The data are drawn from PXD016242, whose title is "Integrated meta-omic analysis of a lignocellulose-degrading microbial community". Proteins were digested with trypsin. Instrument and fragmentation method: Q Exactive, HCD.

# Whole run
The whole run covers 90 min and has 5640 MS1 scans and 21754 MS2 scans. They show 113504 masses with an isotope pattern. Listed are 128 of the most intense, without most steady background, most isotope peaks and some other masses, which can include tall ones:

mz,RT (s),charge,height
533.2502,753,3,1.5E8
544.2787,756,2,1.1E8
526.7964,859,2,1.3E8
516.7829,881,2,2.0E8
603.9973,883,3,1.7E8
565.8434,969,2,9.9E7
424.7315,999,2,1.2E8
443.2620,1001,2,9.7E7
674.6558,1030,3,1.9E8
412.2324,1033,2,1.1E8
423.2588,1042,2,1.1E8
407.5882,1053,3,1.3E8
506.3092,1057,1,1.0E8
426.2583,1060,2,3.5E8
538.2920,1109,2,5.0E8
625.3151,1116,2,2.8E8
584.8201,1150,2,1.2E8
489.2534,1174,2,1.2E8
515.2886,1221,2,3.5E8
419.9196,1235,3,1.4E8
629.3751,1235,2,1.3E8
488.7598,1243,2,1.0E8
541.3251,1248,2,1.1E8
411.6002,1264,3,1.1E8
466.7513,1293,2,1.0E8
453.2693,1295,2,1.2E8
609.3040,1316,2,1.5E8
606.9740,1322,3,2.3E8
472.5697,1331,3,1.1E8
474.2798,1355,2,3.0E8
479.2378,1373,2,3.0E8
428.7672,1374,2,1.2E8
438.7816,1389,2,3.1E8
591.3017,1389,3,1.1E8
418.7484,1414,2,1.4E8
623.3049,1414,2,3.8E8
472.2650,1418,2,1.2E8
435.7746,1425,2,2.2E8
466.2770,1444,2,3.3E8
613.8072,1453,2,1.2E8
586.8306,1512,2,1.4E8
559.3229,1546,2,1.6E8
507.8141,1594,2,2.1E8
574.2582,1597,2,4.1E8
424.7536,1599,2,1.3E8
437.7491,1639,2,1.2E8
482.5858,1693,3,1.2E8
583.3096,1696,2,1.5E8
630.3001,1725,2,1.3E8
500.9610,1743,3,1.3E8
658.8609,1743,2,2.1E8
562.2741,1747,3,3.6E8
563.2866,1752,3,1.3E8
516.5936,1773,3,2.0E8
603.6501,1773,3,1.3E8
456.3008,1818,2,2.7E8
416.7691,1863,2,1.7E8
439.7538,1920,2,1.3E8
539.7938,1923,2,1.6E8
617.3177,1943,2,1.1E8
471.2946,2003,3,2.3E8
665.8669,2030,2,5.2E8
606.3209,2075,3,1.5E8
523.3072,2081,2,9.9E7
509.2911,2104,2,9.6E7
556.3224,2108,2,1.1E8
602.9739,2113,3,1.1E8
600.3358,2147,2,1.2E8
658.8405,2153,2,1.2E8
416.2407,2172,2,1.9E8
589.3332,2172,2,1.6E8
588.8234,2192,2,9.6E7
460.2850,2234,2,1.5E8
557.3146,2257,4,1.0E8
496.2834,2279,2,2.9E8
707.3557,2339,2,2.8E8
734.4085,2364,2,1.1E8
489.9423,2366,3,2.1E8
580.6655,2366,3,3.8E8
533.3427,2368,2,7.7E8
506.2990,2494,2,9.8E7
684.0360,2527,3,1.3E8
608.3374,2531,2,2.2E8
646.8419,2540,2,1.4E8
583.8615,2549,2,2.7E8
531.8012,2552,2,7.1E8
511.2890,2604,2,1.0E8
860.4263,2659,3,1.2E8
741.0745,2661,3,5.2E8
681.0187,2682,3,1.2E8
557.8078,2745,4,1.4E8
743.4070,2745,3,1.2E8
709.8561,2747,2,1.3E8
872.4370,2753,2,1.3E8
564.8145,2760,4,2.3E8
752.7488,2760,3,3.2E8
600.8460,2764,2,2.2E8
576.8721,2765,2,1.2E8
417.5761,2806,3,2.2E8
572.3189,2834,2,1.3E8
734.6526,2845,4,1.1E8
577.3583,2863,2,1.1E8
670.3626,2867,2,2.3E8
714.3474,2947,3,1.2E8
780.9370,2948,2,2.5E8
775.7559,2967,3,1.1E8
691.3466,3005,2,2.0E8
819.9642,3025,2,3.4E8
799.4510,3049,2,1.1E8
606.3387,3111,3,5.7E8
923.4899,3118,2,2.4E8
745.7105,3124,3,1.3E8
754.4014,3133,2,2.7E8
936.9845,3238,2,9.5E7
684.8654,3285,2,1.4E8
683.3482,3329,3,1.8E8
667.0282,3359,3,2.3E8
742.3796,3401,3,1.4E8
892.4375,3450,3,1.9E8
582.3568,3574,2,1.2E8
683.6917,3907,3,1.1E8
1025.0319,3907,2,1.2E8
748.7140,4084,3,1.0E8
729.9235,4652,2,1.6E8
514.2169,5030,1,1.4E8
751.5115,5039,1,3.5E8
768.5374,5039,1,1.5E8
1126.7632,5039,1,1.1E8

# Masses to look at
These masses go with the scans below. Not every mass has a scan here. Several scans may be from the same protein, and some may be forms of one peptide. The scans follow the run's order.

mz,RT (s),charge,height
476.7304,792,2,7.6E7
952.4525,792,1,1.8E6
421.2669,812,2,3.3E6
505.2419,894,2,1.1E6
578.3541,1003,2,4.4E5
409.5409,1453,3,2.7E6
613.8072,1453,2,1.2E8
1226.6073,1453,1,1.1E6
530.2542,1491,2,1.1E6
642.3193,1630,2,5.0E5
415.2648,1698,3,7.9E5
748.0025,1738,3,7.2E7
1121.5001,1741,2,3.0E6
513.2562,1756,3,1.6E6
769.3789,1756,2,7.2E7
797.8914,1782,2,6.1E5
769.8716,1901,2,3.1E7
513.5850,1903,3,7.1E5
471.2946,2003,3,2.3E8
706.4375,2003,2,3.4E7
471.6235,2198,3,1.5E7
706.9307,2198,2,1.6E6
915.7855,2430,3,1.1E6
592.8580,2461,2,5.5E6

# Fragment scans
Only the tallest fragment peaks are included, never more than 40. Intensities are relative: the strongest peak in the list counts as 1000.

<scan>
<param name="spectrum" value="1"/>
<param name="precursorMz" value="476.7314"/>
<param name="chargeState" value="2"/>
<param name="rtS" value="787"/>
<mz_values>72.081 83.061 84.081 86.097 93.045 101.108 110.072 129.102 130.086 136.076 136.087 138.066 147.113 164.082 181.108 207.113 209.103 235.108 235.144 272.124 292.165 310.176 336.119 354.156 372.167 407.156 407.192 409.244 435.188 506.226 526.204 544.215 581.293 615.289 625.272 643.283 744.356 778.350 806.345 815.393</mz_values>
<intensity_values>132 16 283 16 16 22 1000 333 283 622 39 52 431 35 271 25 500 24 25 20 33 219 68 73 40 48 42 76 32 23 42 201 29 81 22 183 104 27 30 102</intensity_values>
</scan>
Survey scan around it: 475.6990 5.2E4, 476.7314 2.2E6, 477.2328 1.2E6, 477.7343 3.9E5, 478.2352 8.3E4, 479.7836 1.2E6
First choice: HAYGDVYK
ID confidence: secure
Protein: Isocitrate dehydrogenase [NADP] (Cthe_0285, A3DC45, Acetivibrio thermocellus)
Ions assigned:
- y1, 147.113
- y2, 310.176
- y3, 409.244
- y5, 581.293
- y6, 744.356
- y7, 815.393
- b2, 209.103
- b3, 372.167
- b5, 544.215
- b6, 643.283
- b7, 806.345
- y1-H2O, 129.102
- y1-NH3, 130.086
- y2-H2O, 292.165
- b3-H2O, 354.156
- b5-H2O, 526.204
- b6-H2O, 625.272
- a2, 181.108
- a6, 615.289
- a7, 778.350
- int. AY-CO, 207.113
- int. AY, 235.108
- int. GDV, 272.124
- int. YGD, 336.119
- int. AYGD, 407.156
- int. YGDV, 435.188
- imm V, 72.081
- imm K-NH3, 84.081
- imm K, 101.108
- imm H, 110.072
- imm Y, 136.076

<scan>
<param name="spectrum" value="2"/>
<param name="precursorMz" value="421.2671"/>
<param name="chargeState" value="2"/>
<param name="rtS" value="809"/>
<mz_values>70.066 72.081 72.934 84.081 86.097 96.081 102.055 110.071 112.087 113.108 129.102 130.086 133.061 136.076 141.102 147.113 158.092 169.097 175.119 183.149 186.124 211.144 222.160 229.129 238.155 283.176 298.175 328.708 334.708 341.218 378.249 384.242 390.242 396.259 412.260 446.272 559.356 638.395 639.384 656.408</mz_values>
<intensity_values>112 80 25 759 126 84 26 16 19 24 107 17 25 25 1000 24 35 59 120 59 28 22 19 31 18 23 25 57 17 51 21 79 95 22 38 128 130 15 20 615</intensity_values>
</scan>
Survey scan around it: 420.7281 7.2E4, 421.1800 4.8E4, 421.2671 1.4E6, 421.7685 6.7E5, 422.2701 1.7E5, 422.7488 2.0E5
First choice: (+57.02)-KPISIAR
ID confidence: uncertain
Next best: K(+57.02)PISIAR [uncertain]
Same sequence; the site is what is uncertain.
Protein: Isocitrate dehydrogenase [NADP] (Cthe_0285, A3DC45, Acetivibrio thermocellus)
Ions assigned for the first candidate:
- y1, 175.119
- y4, 446.272
- y5, 559.356
- y6, 656.408
- y6 2+, 328.708
- b1, 186.124
- b2, 283.176
- b3, 396.259
- y1-NH3, 158.092
- y2-NH3, 229.129
- y6-H2O, 638.395
- y6-NH3, 639.384
- b3-H2O, 378.249
- p-H2O 2+, 412.260
- int. PIS, 298.175
- imm P, 70.066
- imm K-NH3, 84.081
- imm L/I, 86.097
- imm R-NH3, 112.087

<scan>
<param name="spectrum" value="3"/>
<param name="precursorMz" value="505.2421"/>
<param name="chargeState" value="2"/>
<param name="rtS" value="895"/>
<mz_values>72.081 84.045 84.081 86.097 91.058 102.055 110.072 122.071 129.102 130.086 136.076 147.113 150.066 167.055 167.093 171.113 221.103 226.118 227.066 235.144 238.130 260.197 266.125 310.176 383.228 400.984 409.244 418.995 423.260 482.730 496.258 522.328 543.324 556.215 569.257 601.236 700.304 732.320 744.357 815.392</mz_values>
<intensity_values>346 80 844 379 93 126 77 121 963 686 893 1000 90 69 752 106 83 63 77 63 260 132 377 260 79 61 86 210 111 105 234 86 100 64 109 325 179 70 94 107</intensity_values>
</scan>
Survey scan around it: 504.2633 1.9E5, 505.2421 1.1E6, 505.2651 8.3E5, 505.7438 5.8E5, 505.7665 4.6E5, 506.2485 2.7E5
First choice: (+57.02)-HAYGDVYK
ID confidence: uncertain
Next best: H(+57.02)AYGDVYK [uncertain]
Same sequence; the site is what is uncertain.
Protein: Isocitrate dehydrogenase [NADP] (Cthe_0285, A3DC45, Acetivibrio thermocellus)
Ions assigned for the first candidate:
- y1, 147.113
- y2, 310.176
- y3, 409.244
- y6, 744.357
- y7, 815.392
- b2, 266.125
- b5, 601.236
- b6, 700.304
- y1-H2O, 129.102
- y1-NH3, 130.086
- a1, 167.093
- a2, 238.130
- imm V, 72.081
- imm K-NH3, 84.081
- imm H, 110.072
- imm Y, 136.076

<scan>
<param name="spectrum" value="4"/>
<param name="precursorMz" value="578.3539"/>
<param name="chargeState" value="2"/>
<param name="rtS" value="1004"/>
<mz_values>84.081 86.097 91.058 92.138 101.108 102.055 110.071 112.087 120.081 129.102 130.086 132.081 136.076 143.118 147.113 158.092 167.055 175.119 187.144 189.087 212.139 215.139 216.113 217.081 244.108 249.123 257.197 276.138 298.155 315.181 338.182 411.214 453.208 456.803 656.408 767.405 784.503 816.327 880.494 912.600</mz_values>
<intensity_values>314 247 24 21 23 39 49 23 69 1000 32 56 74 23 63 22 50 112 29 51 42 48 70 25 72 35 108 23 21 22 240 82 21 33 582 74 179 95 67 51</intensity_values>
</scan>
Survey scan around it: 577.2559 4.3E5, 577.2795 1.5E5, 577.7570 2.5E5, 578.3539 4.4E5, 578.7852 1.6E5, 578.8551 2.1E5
First choice: GWKKPISIAR
ID confidence: probable
Protein: Isocitrate dehydrogenase [NADP] (Cthe_0285, A3DC45, Acetivibrio thermocellus)
Ions assigned:
- y1, 175.119
- y6, 656.408
- y7, 784.503
- y8, 912.600
- y8 2+, 456.803
- b2, 244.108
- y1-NH3, 158.092
- a2, 216.113
- imm K-NH3, 84.081
- imm L/I, 86.097
- imm K, 101.108
- imm R-NH3, 112.087

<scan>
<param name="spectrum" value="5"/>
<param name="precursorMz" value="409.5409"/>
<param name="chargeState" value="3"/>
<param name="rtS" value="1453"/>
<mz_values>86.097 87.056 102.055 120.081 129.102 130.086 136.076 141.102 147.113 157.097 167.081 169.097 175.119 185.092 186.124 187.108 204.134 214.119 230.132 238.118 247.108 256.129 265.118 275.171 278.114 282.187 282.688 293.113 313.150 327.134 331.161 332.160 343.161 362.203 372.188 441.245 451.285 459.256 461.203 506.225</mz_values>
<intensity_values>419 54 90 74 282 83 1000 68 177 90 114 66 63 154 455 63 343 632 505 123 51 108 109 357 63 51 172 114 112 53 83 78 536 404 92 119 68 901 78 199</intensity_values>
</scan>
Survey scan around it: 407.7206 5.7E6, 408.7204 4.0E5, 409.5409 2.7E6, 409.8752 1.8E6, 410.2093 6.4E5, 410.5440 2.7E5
First choice: NVEYYVPSAGK
ID confidence: secure
Protein: Isocitrate dehydrogenase [NADP] (Cthe_0285, A3DC45, Acetivibrio thermocellus)
Ions assigned:
- y1, 147.113
- y2, 204.134
- y3, 275.171
- y4, 362.203
- y5, 459.256
- y5 2+, 230.132
- b2, 214.119
- b3, 343.161
- b4, 506.225
- y1-H2O, 129.102
- y1-NH3, 130.086
- y2-NH3, 187.108
- y5-H2O, 441.245
- a1, 87.056
- a2, 186.124
- int. PS-CO, 157.097
- int. PS-H2O, 167.081
- int. PS, 185.092
- int. PSA-H2O, 238.118
- int. PSA, 256.129
- int. EY-CO, 265.118
- int. EY, 293.113
- int. PSAG, 313.150
- int. YY, 327.134
- imm E, 102.055
- imm Y, 136.076

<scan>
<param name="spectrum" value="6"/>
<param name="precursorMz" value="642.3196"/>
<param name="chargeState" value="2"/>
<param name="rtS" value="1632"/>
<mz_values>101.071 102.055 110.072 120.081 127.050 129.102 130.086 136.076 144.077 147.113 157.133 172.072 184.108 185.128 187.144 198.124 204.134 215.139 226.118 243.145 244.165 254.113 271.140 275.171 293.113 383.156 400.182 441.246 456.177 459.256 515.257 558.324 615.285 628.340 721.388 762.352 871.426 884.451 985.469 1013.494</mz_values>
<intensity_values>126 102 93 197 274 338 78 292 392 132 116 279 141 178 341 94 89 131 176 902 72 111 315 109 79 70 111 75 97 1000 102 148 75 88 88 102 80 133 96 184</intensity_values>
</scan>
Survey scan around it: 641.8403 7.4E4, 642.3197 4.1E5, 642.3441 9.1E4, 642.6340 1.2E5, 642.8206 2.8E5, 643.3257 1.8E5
Relative to scan 5, the neutral mass is about 57.02 Da heavier. Shared peaks include scan 5's y1, y2, y3 and y5. Shifted by that mass: scan 5's b2 to 271.140, b3 to 400.182.
First choice: (+57.02)-NVEYYVPSAGK
ID confidence: probable
Protein: Isocitrate dehydrogenase [NADP] (Cthe_0285, A3DC45, Acetivibrio thermocellus)
Ions assigned:
- y1, 147.113
- y2, 204.134
- y3, 275.171
- y5, 459.256
- y6, 558.324
- y7, 721.388
- y8, 884.451
- y9, 1013.494
- b1, 172.072
- b2, 271.140
- b3, 400.182
- y1-H2O, 129.102
- y1-NH3, 130.086
- y5-H2O, 441.246
- b2-NH3, 254.113
- b3-NH3, 383.156
- a1, 144.077
- a2, 243.145
- int. EY, 293.113
- int. EYY, 456.177
- imm E, 102.055
- imm Y, 136.076

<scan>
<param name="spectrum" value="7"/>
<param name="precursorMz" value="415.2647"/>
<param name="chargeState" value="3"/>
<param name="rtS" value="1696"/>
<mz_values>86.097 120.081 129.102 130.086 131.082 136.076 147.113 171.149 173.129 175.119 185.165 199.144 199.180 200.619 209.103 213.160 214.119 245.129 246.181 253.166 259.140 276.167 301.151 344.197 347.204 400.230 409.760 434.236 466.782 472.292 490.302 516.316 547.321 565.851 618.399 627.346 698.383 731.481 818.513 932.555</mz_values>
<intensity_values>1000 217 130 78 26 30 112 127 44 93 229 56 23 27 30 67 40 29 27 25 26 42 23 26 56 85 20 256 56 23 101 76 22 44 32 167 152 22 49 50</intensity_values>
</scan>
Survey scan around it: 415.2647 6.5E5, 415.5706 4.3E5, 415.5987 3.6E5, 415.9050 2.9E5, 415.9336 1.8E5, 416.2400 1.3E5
First choice: IVVNSIKPFVK
ID confidence: secure
Protein: Isocitrate dehydrogenase [NADP] (Cthe_0285, A3DC45, Acetivibrio thermocellus)
Ions assigned:
- y1, 147.113
- y2, 246.181
- y4, 490.302
- y5, 618.399
- y6, 731.481
- y7, 818.513
- y7 2+, 409.760
- y8, 932.555
- y8 2+, 466.782
- y9 2+, 516.316
- y10 2+, 565.851
- b2, 213.160
- y1-H2O, 129.102
- y1-NH3, 130.086
- y4-H2O, 472.292
- a2, 185.165
- int. VV-CO, 171.149
- int. VV, 199.144
- int. VN, 214.119
- int. PF, 245.129
- int. VNS, 301.151
- int. PFV, 344.197
- imm L/I, 86.097
- imm F, 120.081

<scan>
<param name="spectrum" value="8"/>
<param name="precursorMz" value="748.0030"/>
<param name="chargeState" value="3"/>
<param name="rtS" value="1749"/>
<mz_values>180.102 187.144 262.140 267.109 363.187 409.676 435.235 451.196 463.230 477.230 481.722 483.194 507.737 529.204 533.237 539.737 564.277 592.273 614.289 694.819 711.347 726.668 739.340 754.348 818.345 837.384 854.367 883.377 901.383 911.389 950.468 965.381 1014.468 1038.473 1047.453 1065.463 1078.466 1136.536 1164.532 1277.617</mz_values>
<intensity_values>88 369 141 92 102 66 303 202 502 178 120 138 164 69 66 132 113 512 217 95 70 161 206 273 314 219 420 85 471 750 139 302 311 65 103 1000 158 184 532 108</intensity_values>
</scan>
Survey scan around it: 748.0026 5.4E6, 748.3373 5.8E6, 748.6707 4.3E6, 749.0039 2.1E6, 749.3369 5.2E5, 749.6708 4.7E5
First choice: (-17.03)-QTIHEFDGPGVIM(+15.99)GM(+15.99)HNTDK
ID confidence: secure
Protein: Isocitrate dehydrogenase [NADP] (Cthe_0285, A3DC45, Acetivibrio thermocellus)
Ions assigned:
- y2, 262.140
- y3, 363.187
- y4, 477.230
- y5, 614.289
- y7, 818.345
- y7 2+, 409.676
- y8, 965.381
- y8 2+, 483.194
- y9, 1078.466
- y9 2+, 539.737
- y13 2+, 694.819
- b4, 463.230
- b5, 592.273
- b6, 739.340
- b7, 854.367
- b8, 911.389
- b10, 1065.463
- b10 2+, 533.237
- b11, 1164.532
- b12, 1277.617
- y7-CH4SO, 754.348
- y8-CH4SO, 901.383
- y8-CH4SO 2+, 451.196
- y9-CH4SO, 1014.468
- y9-CH4SO 2+, 507.737
- b10-H2O, 1047.453
- a4, 435.235
- a5, 564.277
- a6, 711.347
- a11, 1136.536
- p-CH4SO 3+, 726.668
- int. HE, 267.109
- int. HEFD, 529.204

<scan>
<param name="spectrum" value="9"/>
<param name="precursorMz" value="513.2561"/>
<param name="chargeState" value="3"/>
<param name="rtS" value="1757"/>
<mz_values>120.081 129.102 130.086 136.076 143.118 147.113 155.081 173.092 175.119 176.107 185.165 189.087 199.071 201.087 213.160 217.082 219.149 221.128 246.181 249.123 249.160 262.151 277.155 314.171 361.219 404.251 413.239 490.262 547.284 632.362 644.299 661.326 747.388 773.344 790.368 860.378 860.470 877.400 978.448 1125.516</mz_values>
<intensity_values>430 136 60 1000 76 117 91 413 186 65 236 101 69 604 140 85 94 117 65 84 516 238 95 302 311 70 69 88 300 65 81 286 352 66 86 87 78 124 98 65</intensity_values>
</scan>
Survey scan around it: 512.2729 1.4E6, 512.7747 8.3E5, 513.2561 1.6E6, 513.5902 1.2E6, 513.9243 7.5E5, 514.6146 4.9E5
First choice: AELVFTSENGEVSR
ID confidence: secure
Protein: Isocitrate dehydrogenase [NADP] (Cthe_0285, A3DC45, Acetivibrio thermocellus)
Ions assigned:
- y1, 175.119
- y2, 262.151
- y3, 361.219
- y4, 490.262
- y5, 547.284
- y6, 661.326
- y7, 790.368
- y8, 877.400
- y9, 978.448
- y10, 1125.516
- b2, 201.087
- b3, 314.171
- b4, 413.239
- y6-NH3, 644.299
- y7-NH3, 773.344
- y8-NH3, 860.378
- a2, 173.092
- int. LV-CO, 185.165
- int. TS, 189.087
- int. SE-H2O, 199.071
- int. LV, 213.160
- int. SE, 217.082
- int. FT-CO, 221.128
- int. FT, 249.123
- imm F, 120.081

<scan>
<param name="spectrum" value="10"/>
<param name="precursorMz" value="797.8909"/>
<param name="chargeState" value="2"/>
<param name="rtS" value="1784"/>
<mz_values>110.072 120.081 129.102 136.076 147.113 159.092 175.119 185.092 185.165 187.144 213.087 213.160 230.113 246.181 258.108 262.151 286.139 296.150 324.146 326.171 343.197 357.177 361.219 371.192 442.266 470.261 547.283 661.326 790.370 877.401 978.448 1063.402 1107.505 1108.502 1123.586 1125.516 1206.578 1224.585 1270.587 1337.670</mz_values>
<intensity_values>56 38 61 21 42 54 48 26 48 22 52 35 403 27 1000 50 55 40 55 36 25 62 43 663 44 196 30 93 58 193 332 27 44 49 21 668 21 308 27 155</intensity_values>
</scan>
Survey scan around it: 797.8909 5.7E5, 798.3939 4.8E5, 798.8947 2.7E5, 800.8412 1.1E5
Relative to scan 9, this peptide measures about 57.02 Da heavier. The peaks in common include scan 9's y2, y3, y5, y6, y7, y8, y9 and y10. Shifted by that mass: scan 9's b2 to 258.108, b3 to 371.192, b4 to 470.261.
First choice: (+57.02)-AELVFTSENGEVSR
ID confidence: favoured
Protein: Isocitrate dehydrogenase [NADP] (Cthe_0285, A3DC45, Acetivibrio thermocellus), if the peptide is right
Ions assigned:
- y1, 175.119
- y2, 262.151
- y3, 361.219
- y5, 547.283
- y6, 661.326
- y7, 790.370
- y8, 877.401
- y9, 978.448
- y10, 1125.516
- y11, 1224.585
- y12, 1337.670
- b2, 258.108
- b3, 371.192
- b4, 470.261
- y10-H2O, 1107.505
- y11-H2O, 1206.578
- a2, 230.113
- a3, 343.197
- a4, 442.266
- int. LV-CO, 185.165
- int. LV, 213.160
- int. GEV, 286.139
- imm F, 120.081
- y10-H2O 13C, 1108.502

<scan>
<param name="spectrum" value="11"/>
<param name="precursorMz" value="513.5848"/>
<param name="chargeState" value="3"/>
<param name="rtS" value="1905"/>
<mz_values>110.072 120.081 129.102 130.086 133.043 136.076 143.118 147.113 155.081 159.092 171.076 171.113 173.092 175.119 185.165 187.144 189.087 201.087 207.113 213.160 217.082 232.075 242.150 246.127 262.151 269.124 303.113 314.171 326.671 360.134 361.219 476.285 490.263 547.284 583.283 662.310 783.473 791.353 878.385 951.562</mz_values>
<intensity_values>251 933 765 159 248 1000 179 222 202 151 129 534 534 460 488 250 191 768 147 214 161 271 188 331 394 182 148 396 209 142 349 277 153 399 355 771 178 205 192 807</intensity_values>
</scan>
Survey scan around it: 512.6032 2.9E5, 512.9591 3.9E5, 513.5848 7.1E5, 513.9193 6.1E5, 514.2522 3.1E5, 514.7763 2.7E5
Compared with scan 9, the neutral mass is about 0.99 Da heavier. Recurring here: that scan's b2, b3, y1, y2, y3, y4 and y5. Shifted by that mass: scan 9's y6 to 662.310, y7 to 791.353, y8 to 878.385.
First choice: AELVFTSEN(+0.98)GEVSR
ID confidence: secure
Protein: Isocitrate dehydrogenase [NADP] (Cthe_0285, A3DC45, Acetivibrio thermocellus)
Ions assigned:
- y1, 175.119
- y2, 262.151
- y3, 361.219
- y4, 490.263
- y5, 547.284
- y6, 662.310
- y7, 791.353
- y8, 878.385
- b2, 201.087
- b3, 314.171
- a2, 173.092
- imm F, 120.081

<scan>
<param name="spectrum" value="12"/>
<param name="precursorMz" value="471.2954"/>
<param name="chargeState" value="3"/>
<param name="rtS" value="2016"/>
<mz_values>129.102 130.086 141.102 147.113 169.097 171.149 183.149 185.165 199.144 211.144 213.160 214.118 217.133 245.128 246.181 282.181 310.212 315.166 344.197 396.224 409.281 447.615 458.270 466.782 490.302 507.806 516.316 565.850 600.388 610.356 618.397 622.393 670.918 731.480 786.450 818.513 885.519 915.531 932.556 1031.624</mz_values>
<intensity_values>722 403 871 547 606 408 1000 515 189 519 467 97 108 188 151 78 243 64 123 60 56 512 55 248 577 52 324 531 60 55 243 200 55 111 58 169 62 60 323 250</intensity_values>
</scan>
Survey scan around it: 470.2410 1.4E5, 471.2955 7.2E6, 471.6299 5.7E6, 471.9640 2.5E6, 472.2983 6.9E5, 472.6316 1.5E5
Relative to scan 7, the neutral mass is about 168.09 Da heavier. Shared peaks include that scan's y4, y5, y6, y7, y8, y8 2+, y9 2+ and y10 2+.
First choice: APIVVNSIKPFVK
ID confidence: secure
Protein: Isocitrate dehydrogenase [NADP] (Cthe_0285, A3DC45, Acetivibrio thermocellus)
Ions assigned:
- y1, 147.113
- y2, 246.181
- y4, 490.302
- y5, 618.397
- y6, 731.480
- y7, 818.513
- y8, 932.556
- y8 2+, 466.782
- y9, 1031.624
- y9 2+, 516.316
- y10 2+, 565.850
- y11 2+, 622.393
- y12 2+, 670.918
- y12 3+, 447.615
- b2, 169.097
- b3, 282.181
- y1-H2O, 129.102
- y1-NH3, 130.086
- y8-NH3, 915.531
- y8-NH3 2+, 458.270
- y9-NH3 2+, 507.806
- a2, 141.102
- int. VV-CO, 171.149
- int. PI-CO, 183.149
- int. IV-CO, 185.165
- int. VV, 199.144
- int. PI, 211.144
- int. IV, 213.160
- int. VN, 214.118
- int. PF-CO, 217.133
- int. PF, 245.128
- int. PIV, 310.212
- int. NSI, 315.166
- int. PFV, 344.197
- int. PIVV, 409.281
- int. PIVVNS, 610.356

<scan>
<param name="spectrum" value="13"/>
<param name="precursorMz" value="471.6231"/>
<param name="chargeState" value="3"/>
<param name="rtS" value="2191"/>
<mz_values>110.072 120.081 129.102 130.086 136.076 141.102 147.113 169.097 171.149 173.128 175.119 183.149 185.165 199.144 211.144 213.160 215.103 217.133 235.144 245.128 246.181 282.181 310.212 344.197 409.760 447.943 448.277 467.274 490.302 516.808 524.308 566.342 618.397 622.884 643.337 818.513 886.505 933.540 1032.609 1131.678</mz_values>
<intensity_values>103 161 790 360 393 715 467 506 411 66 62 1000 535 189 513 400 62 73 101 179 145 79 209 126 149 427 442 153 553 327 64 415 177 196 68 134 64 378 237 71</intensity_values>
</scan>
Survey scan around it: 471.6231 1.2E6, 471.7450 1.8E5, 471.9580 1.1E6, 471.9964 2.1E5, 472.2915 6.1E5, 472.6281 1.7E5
Against scan 12, this peptide measures about 0.98 Da heavier. The peaks in common include scan 12's b2, b3, y1, y2, y4, y5 and y7. Shifted by that mass, divided by the ion's charge: that scan's y8 to 933.540, y8 2+ to 467.274, y9 to 1032.609, y9 2+ to 516.808, y10 2+ to 566.342.
First choice: APIVVN(+0.98)SIKPFVK
ID confidence: secure
Protein: Isocitrate dehydrogenase [NADP] (Cthe_0285, A3DC45, Acetivibrio thermocellus)
Ions assigned:
- y1, 147.113
- y2, 246.181
- y4, 490.302
- y5, 618.397
- y7, 818.513
- y7 2+, 409.760
- y8, 933.540
- y8 2+, 467.274
- y9, 1032.609
- y9 2+, 516.808
- y10, 1131.678
- y10 2+, 566.342
- y11 2+, 622.884
- y12 3+, 447.943
- b2, 169.097
- b3, 282.181
- y1-H2O, 129.102
- y1-NH3, 130.086
- a2, 141.102
- int. VV-CO, 171.149
- int. PI-CO, 183.149
- int. IV-CO, 185.165
- int. VV, 199.144
- int. PI, 211.144
- int. IV, 213.160
- int. VN(+0.98), 215.103
- int. PF-CO, 217.133
- int. PF, 245.128
- int. PIV, 310.212
- int. PFV, 344.197
- int. PIVVN(+0.98), 524.308
- imm F, 120.081
- y12 3+ 13C, 448.277

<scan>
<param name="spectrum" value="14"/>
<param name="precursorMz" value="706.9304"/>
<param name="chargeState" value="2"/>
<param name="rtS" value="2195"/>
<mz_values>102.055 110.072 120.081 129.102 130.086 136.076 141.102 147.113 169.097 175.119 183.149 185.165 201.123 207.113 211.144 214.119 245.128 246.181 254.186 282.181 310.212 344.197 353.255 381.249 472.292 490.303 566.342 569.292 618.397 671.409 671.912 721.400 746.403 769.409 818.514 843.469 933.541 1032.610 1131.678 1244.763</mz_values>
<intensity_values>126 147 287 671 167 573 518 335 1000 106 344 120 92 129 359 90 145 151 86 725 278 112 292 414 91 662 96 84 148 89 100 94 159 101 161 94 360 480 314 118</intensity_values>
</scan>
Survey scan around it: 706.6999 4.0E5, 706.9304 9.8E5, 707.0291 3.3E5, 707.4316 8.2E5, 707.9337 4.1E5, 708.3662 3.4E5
Same neutral mass as scan 13, in a different charge state and at about the same time. Shared peaks include scan 13's y2, y4, y5, y7, y8, y9, y10 and y10 2+.
First choice: APIVVN(+0.98)SIKPFVK
ID confidence: secure
Protein: Isocitrate dehydrogenase [NADP] (Cthe_0285, A3DC45, Acetivibrio thermocellus)
Ions assigned:
- y1, 147.113
- y2, 246.181
- y4, 490.303
- y5, 618.397
- y7, 818.514
- y8, 933.541
- y9, 1032.610
- y10, 1131.678
- y10 2+, 566.342
- y11, 1244.763
- y12 2+, 671.409
- b2, 169.097
- b3, 282.181
- b4, 381.249
- y1-H2O, 129.102
- y1-NH3, 130.086
- y4-H2O, 472.292
- a2, 141.102
- a3, 254.186
- a4, 353.255
- int. PI-CO, 183.149
- int. SI, 201.123
- int. PI, 211.144
- int. PF, 245.128
- int. PIV, 310.212
- int. PFV, 344.197
- imm F, 120.081
- y12 2+ 13C, 671.912

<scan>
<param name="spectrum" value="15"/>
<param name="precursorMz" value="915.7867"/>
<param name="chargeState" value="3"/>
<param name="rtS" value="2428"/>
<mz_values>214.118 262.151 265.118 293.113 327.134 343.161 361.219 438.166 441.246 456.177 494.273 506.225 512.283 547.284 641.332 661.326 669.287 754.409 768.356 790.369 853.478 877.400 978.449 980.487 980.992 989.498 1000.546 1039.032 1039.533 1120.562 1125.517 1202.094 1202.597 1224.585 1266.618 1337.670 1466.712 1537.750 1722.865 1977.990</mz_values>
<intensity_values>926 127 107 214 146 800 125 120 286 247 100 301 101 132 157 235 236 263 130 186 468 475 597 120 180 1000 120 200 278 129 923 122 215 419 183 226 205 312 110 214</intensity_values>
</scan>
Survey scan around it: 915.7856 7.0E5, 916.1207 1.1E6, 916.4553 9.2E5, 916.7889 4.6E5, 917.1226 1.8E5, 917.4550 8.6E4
Compared with scan 9, the neutral mass is about 1207.59 Da heavier. Shared peaks include that scan's y2, y3, y5, y6, y7, y8, y9 and y10.
First choice: NVEYYVPSAGKAELVFTSENGEVSR
ID confidence: secure
Protein: Isocitrate dehydrogenase [NADP] (Cthe_0285, A3DC45, Acetivibrio thermocellus)
Ions assigned:
- y2, 262.151
- y3, 361.219
- y5, 547.284
- y6, 661.326
- y7, 790.369
- y8, 877.400
- y9, 978.449
- y10, 1125.517
- y11, 1224.585
- y12, 1337.670
- y13, 1466.712
- y14, 1537.750
- y16, 1722.865
- y19, 1977.990
- y19 2+, 989.498
- y20 2+, 1039.032
- y21 2+, 1120.562
- y22 2+, 1202.094
- y23 2+, 1266.618
- b2, 214.118
- b3, 343.161
- b4, 506.225
- b5, 669.287
- b6, 768.356
- y19-H2O 2+, 980.487
- y19-NH3 2+, 980.992
- int. EY-CO, 265.118
- int. EY, 293.113
- int. YY, 327.134
- int. EYY-H2O, 438.166
- int. PSAGK, 441.246
- int. EYY, 456.177
- int. PSAGKA, 512.283
- y20 2+ 13C, 1039.533
- y22 2+ 13C, 1202.597

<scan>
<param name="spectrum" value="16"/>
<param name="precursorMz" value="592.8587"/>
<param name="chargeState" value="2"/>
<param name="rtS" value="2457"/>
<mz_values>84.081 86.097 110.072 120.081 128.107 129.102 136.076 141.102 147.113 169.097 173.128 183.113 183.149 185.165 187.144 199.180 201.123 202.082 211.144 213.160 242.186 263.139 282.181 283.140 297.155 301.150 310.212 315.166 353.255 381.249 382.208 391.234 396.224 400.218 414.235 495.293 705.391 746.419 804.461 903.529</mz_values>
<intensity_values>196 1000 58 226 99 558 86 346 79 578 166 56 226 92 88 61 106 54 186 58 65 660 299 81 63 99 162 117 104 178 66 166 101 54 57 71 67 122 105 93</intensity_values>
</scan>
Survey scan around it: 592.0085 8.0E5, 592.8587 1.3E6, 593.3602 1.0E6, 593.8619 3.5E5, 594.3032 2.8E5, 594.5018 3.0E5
Compared with scan 12, the neutral mass is about 227.16 Da lighter. Shared peaks include that scan's b2 and b3. Moved by the same mass: scan 12's y4 to 263.139 (y2 here), y5 to 391.234 (y3 here), y8 to 705.391 (y6 here), y9 to 804.461 (y7 here).
First choice: APIVVNSIKPF
ID confidence: secure
Protein: Isocitrate dehydrogenase [NADP] (Cthe_0285, A3DC45, Acetivibrio thermocellus)
Ions assigned:
- y2, 263.139
- y3, 391.234
- y6, 705.391
- y7, 804.461
- y8, 903.529
- b2, 169.097
- b3, 282.181
- b4, 381.249
- a2, 141.102
- a4, 353.255
- int. SI-CO, 173.128
- int. SI-H2O, 183.113
- int. PI-CO, 183.149
- int. IV-CO, 185.165
- int. SI, 201.123
- int. NS, 202.082
- int. PI, 211.144
- int. IV, 213.160
- int. IK, 242.186
- int. VNS-H2O, 283.140
- int. NSI-H2O, 297.155
- int. VNS, 301.150
- int. PIV, 310.212
- int. NSI, 315.166
- int. VVNS, 400.218
- int. VNSI, 414.235
- imm K-NH3, 84.081
- imm L/I, 86.097
- imm F, 120.081

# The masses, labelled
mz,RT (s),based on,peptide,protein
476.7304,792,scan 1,HAYGDVYK,Isocitrate dehydrogenase [NADP] (A3DC45)
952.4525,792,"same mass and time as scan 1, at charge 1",HAYGDVYK,Isocitrate dehydrogenase [NADP] (A3DC45)
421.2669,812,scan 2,(+57.02)-KPISIAR (site uncertain),Isocitrate dehydrogenase [NADP] (A3DC45)
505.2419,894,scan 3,(+57.02)-HAYGDVYK (site uncertain),Isocitrate dehydrogenase [NADP] (A3DC45)
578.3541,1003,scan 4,GWKKPISIAR,Isocitrate dehydrogenase [NADP] (A3DC45)
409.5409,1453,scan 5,NVEYYVPSAGK,Isocitrate dehydrogenase [NADP] (A3DC45)
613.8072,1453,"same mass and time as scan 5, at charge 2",NVEYYVPSAGK,Isocitrate dehydrogenase [NADP] (A3DC45)
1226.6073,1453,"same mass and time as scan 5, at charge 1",NVEYYVPSAGK,Isocitrate dehydrogenase [NADP] (A3DC45)
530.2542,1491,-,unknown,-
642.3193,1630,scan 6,(+57.02)-NVEYYVPSAGK,Isocitrate dehydrogenase [NADP] (A3DC45)
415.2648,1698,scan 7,IVVNSIKPFVK,Isocitrate dehydrogenase [NADP] (A3DC45)
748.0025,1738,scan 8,(-17.03)-QTIHEFDGPGVIM(+15.99)GM(+15.99)HNTDK,Isocitrate dehydrogenase [NADP] (A3DC45)
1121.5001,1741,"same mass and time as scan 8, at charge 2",(-17.03)-QTIHEFDGPGVIM(+15.99)GM(+15.99)HNTDK,Isocitrate dehydrogenase [NADP] (A3DC45)
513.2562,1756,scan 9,AELVFTSENGEVSR,Isocitrate dehydrogenase [NADP] (A3DC45)
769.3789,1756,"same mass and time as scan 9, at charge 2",AELVFTSENGEVSR,Isocitrate dehydrogenase [NADP] (A3DC45)
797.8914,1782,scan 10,(+57.02)-AELVFTSENGEVSR (uncertain),"Isocitrate dehydrogenase [NADP] (A3DC45), if the peptide is right"
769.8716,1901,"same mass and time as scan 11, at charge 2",AELVFTSEN(+0.98)GEVSR,Isocitrate dehydrogenase [NADP] (A3DC45)
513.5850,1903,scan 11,AELVFTSEN(+0.98)GEVSR,Isocitrate dehydrogenase [NADP] (A3DC45)
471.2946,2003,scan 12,APIVVNSIKPFVK,Isocitrate dehydrogenase [NADP] (A3DC45)
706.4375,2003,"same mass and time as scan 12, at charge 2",APIVVNSIKPFVK,Isocitrate dehydrogenase [NADP] (A3DC45)
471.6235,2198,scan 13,APIVVN(+0.98)SIKPFVK,Isocitrate dehydrogenase [NADP] (A3DC45)
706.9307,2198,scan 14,APIVVN(+0.98)SIKPFVK,Isocitrate dehydrogenase [NADP] (A3DC45)
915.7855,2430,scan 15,NVEYYVPSAGKAELVFTSENGEVSR,Isocitrate dehydrogenase [NADP] (A3DC45)
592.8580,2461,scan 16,APIVVNSIKPF,Isocitrate dehydrogenase [NADP] (A3DC45)

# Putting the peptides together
- Scans 1, 2, 3, 4, 5, 6, 7, 8, 9, 11, 12, 13, 14, 15 and 16: 10 peptides of Isocitrate dehydrogenase [NADP] (Cthe_0285, A3DC45, Acetivibrio thermocellus). These scans cover residues 110-185 of its 402 residues. Scan 10 may belong here too.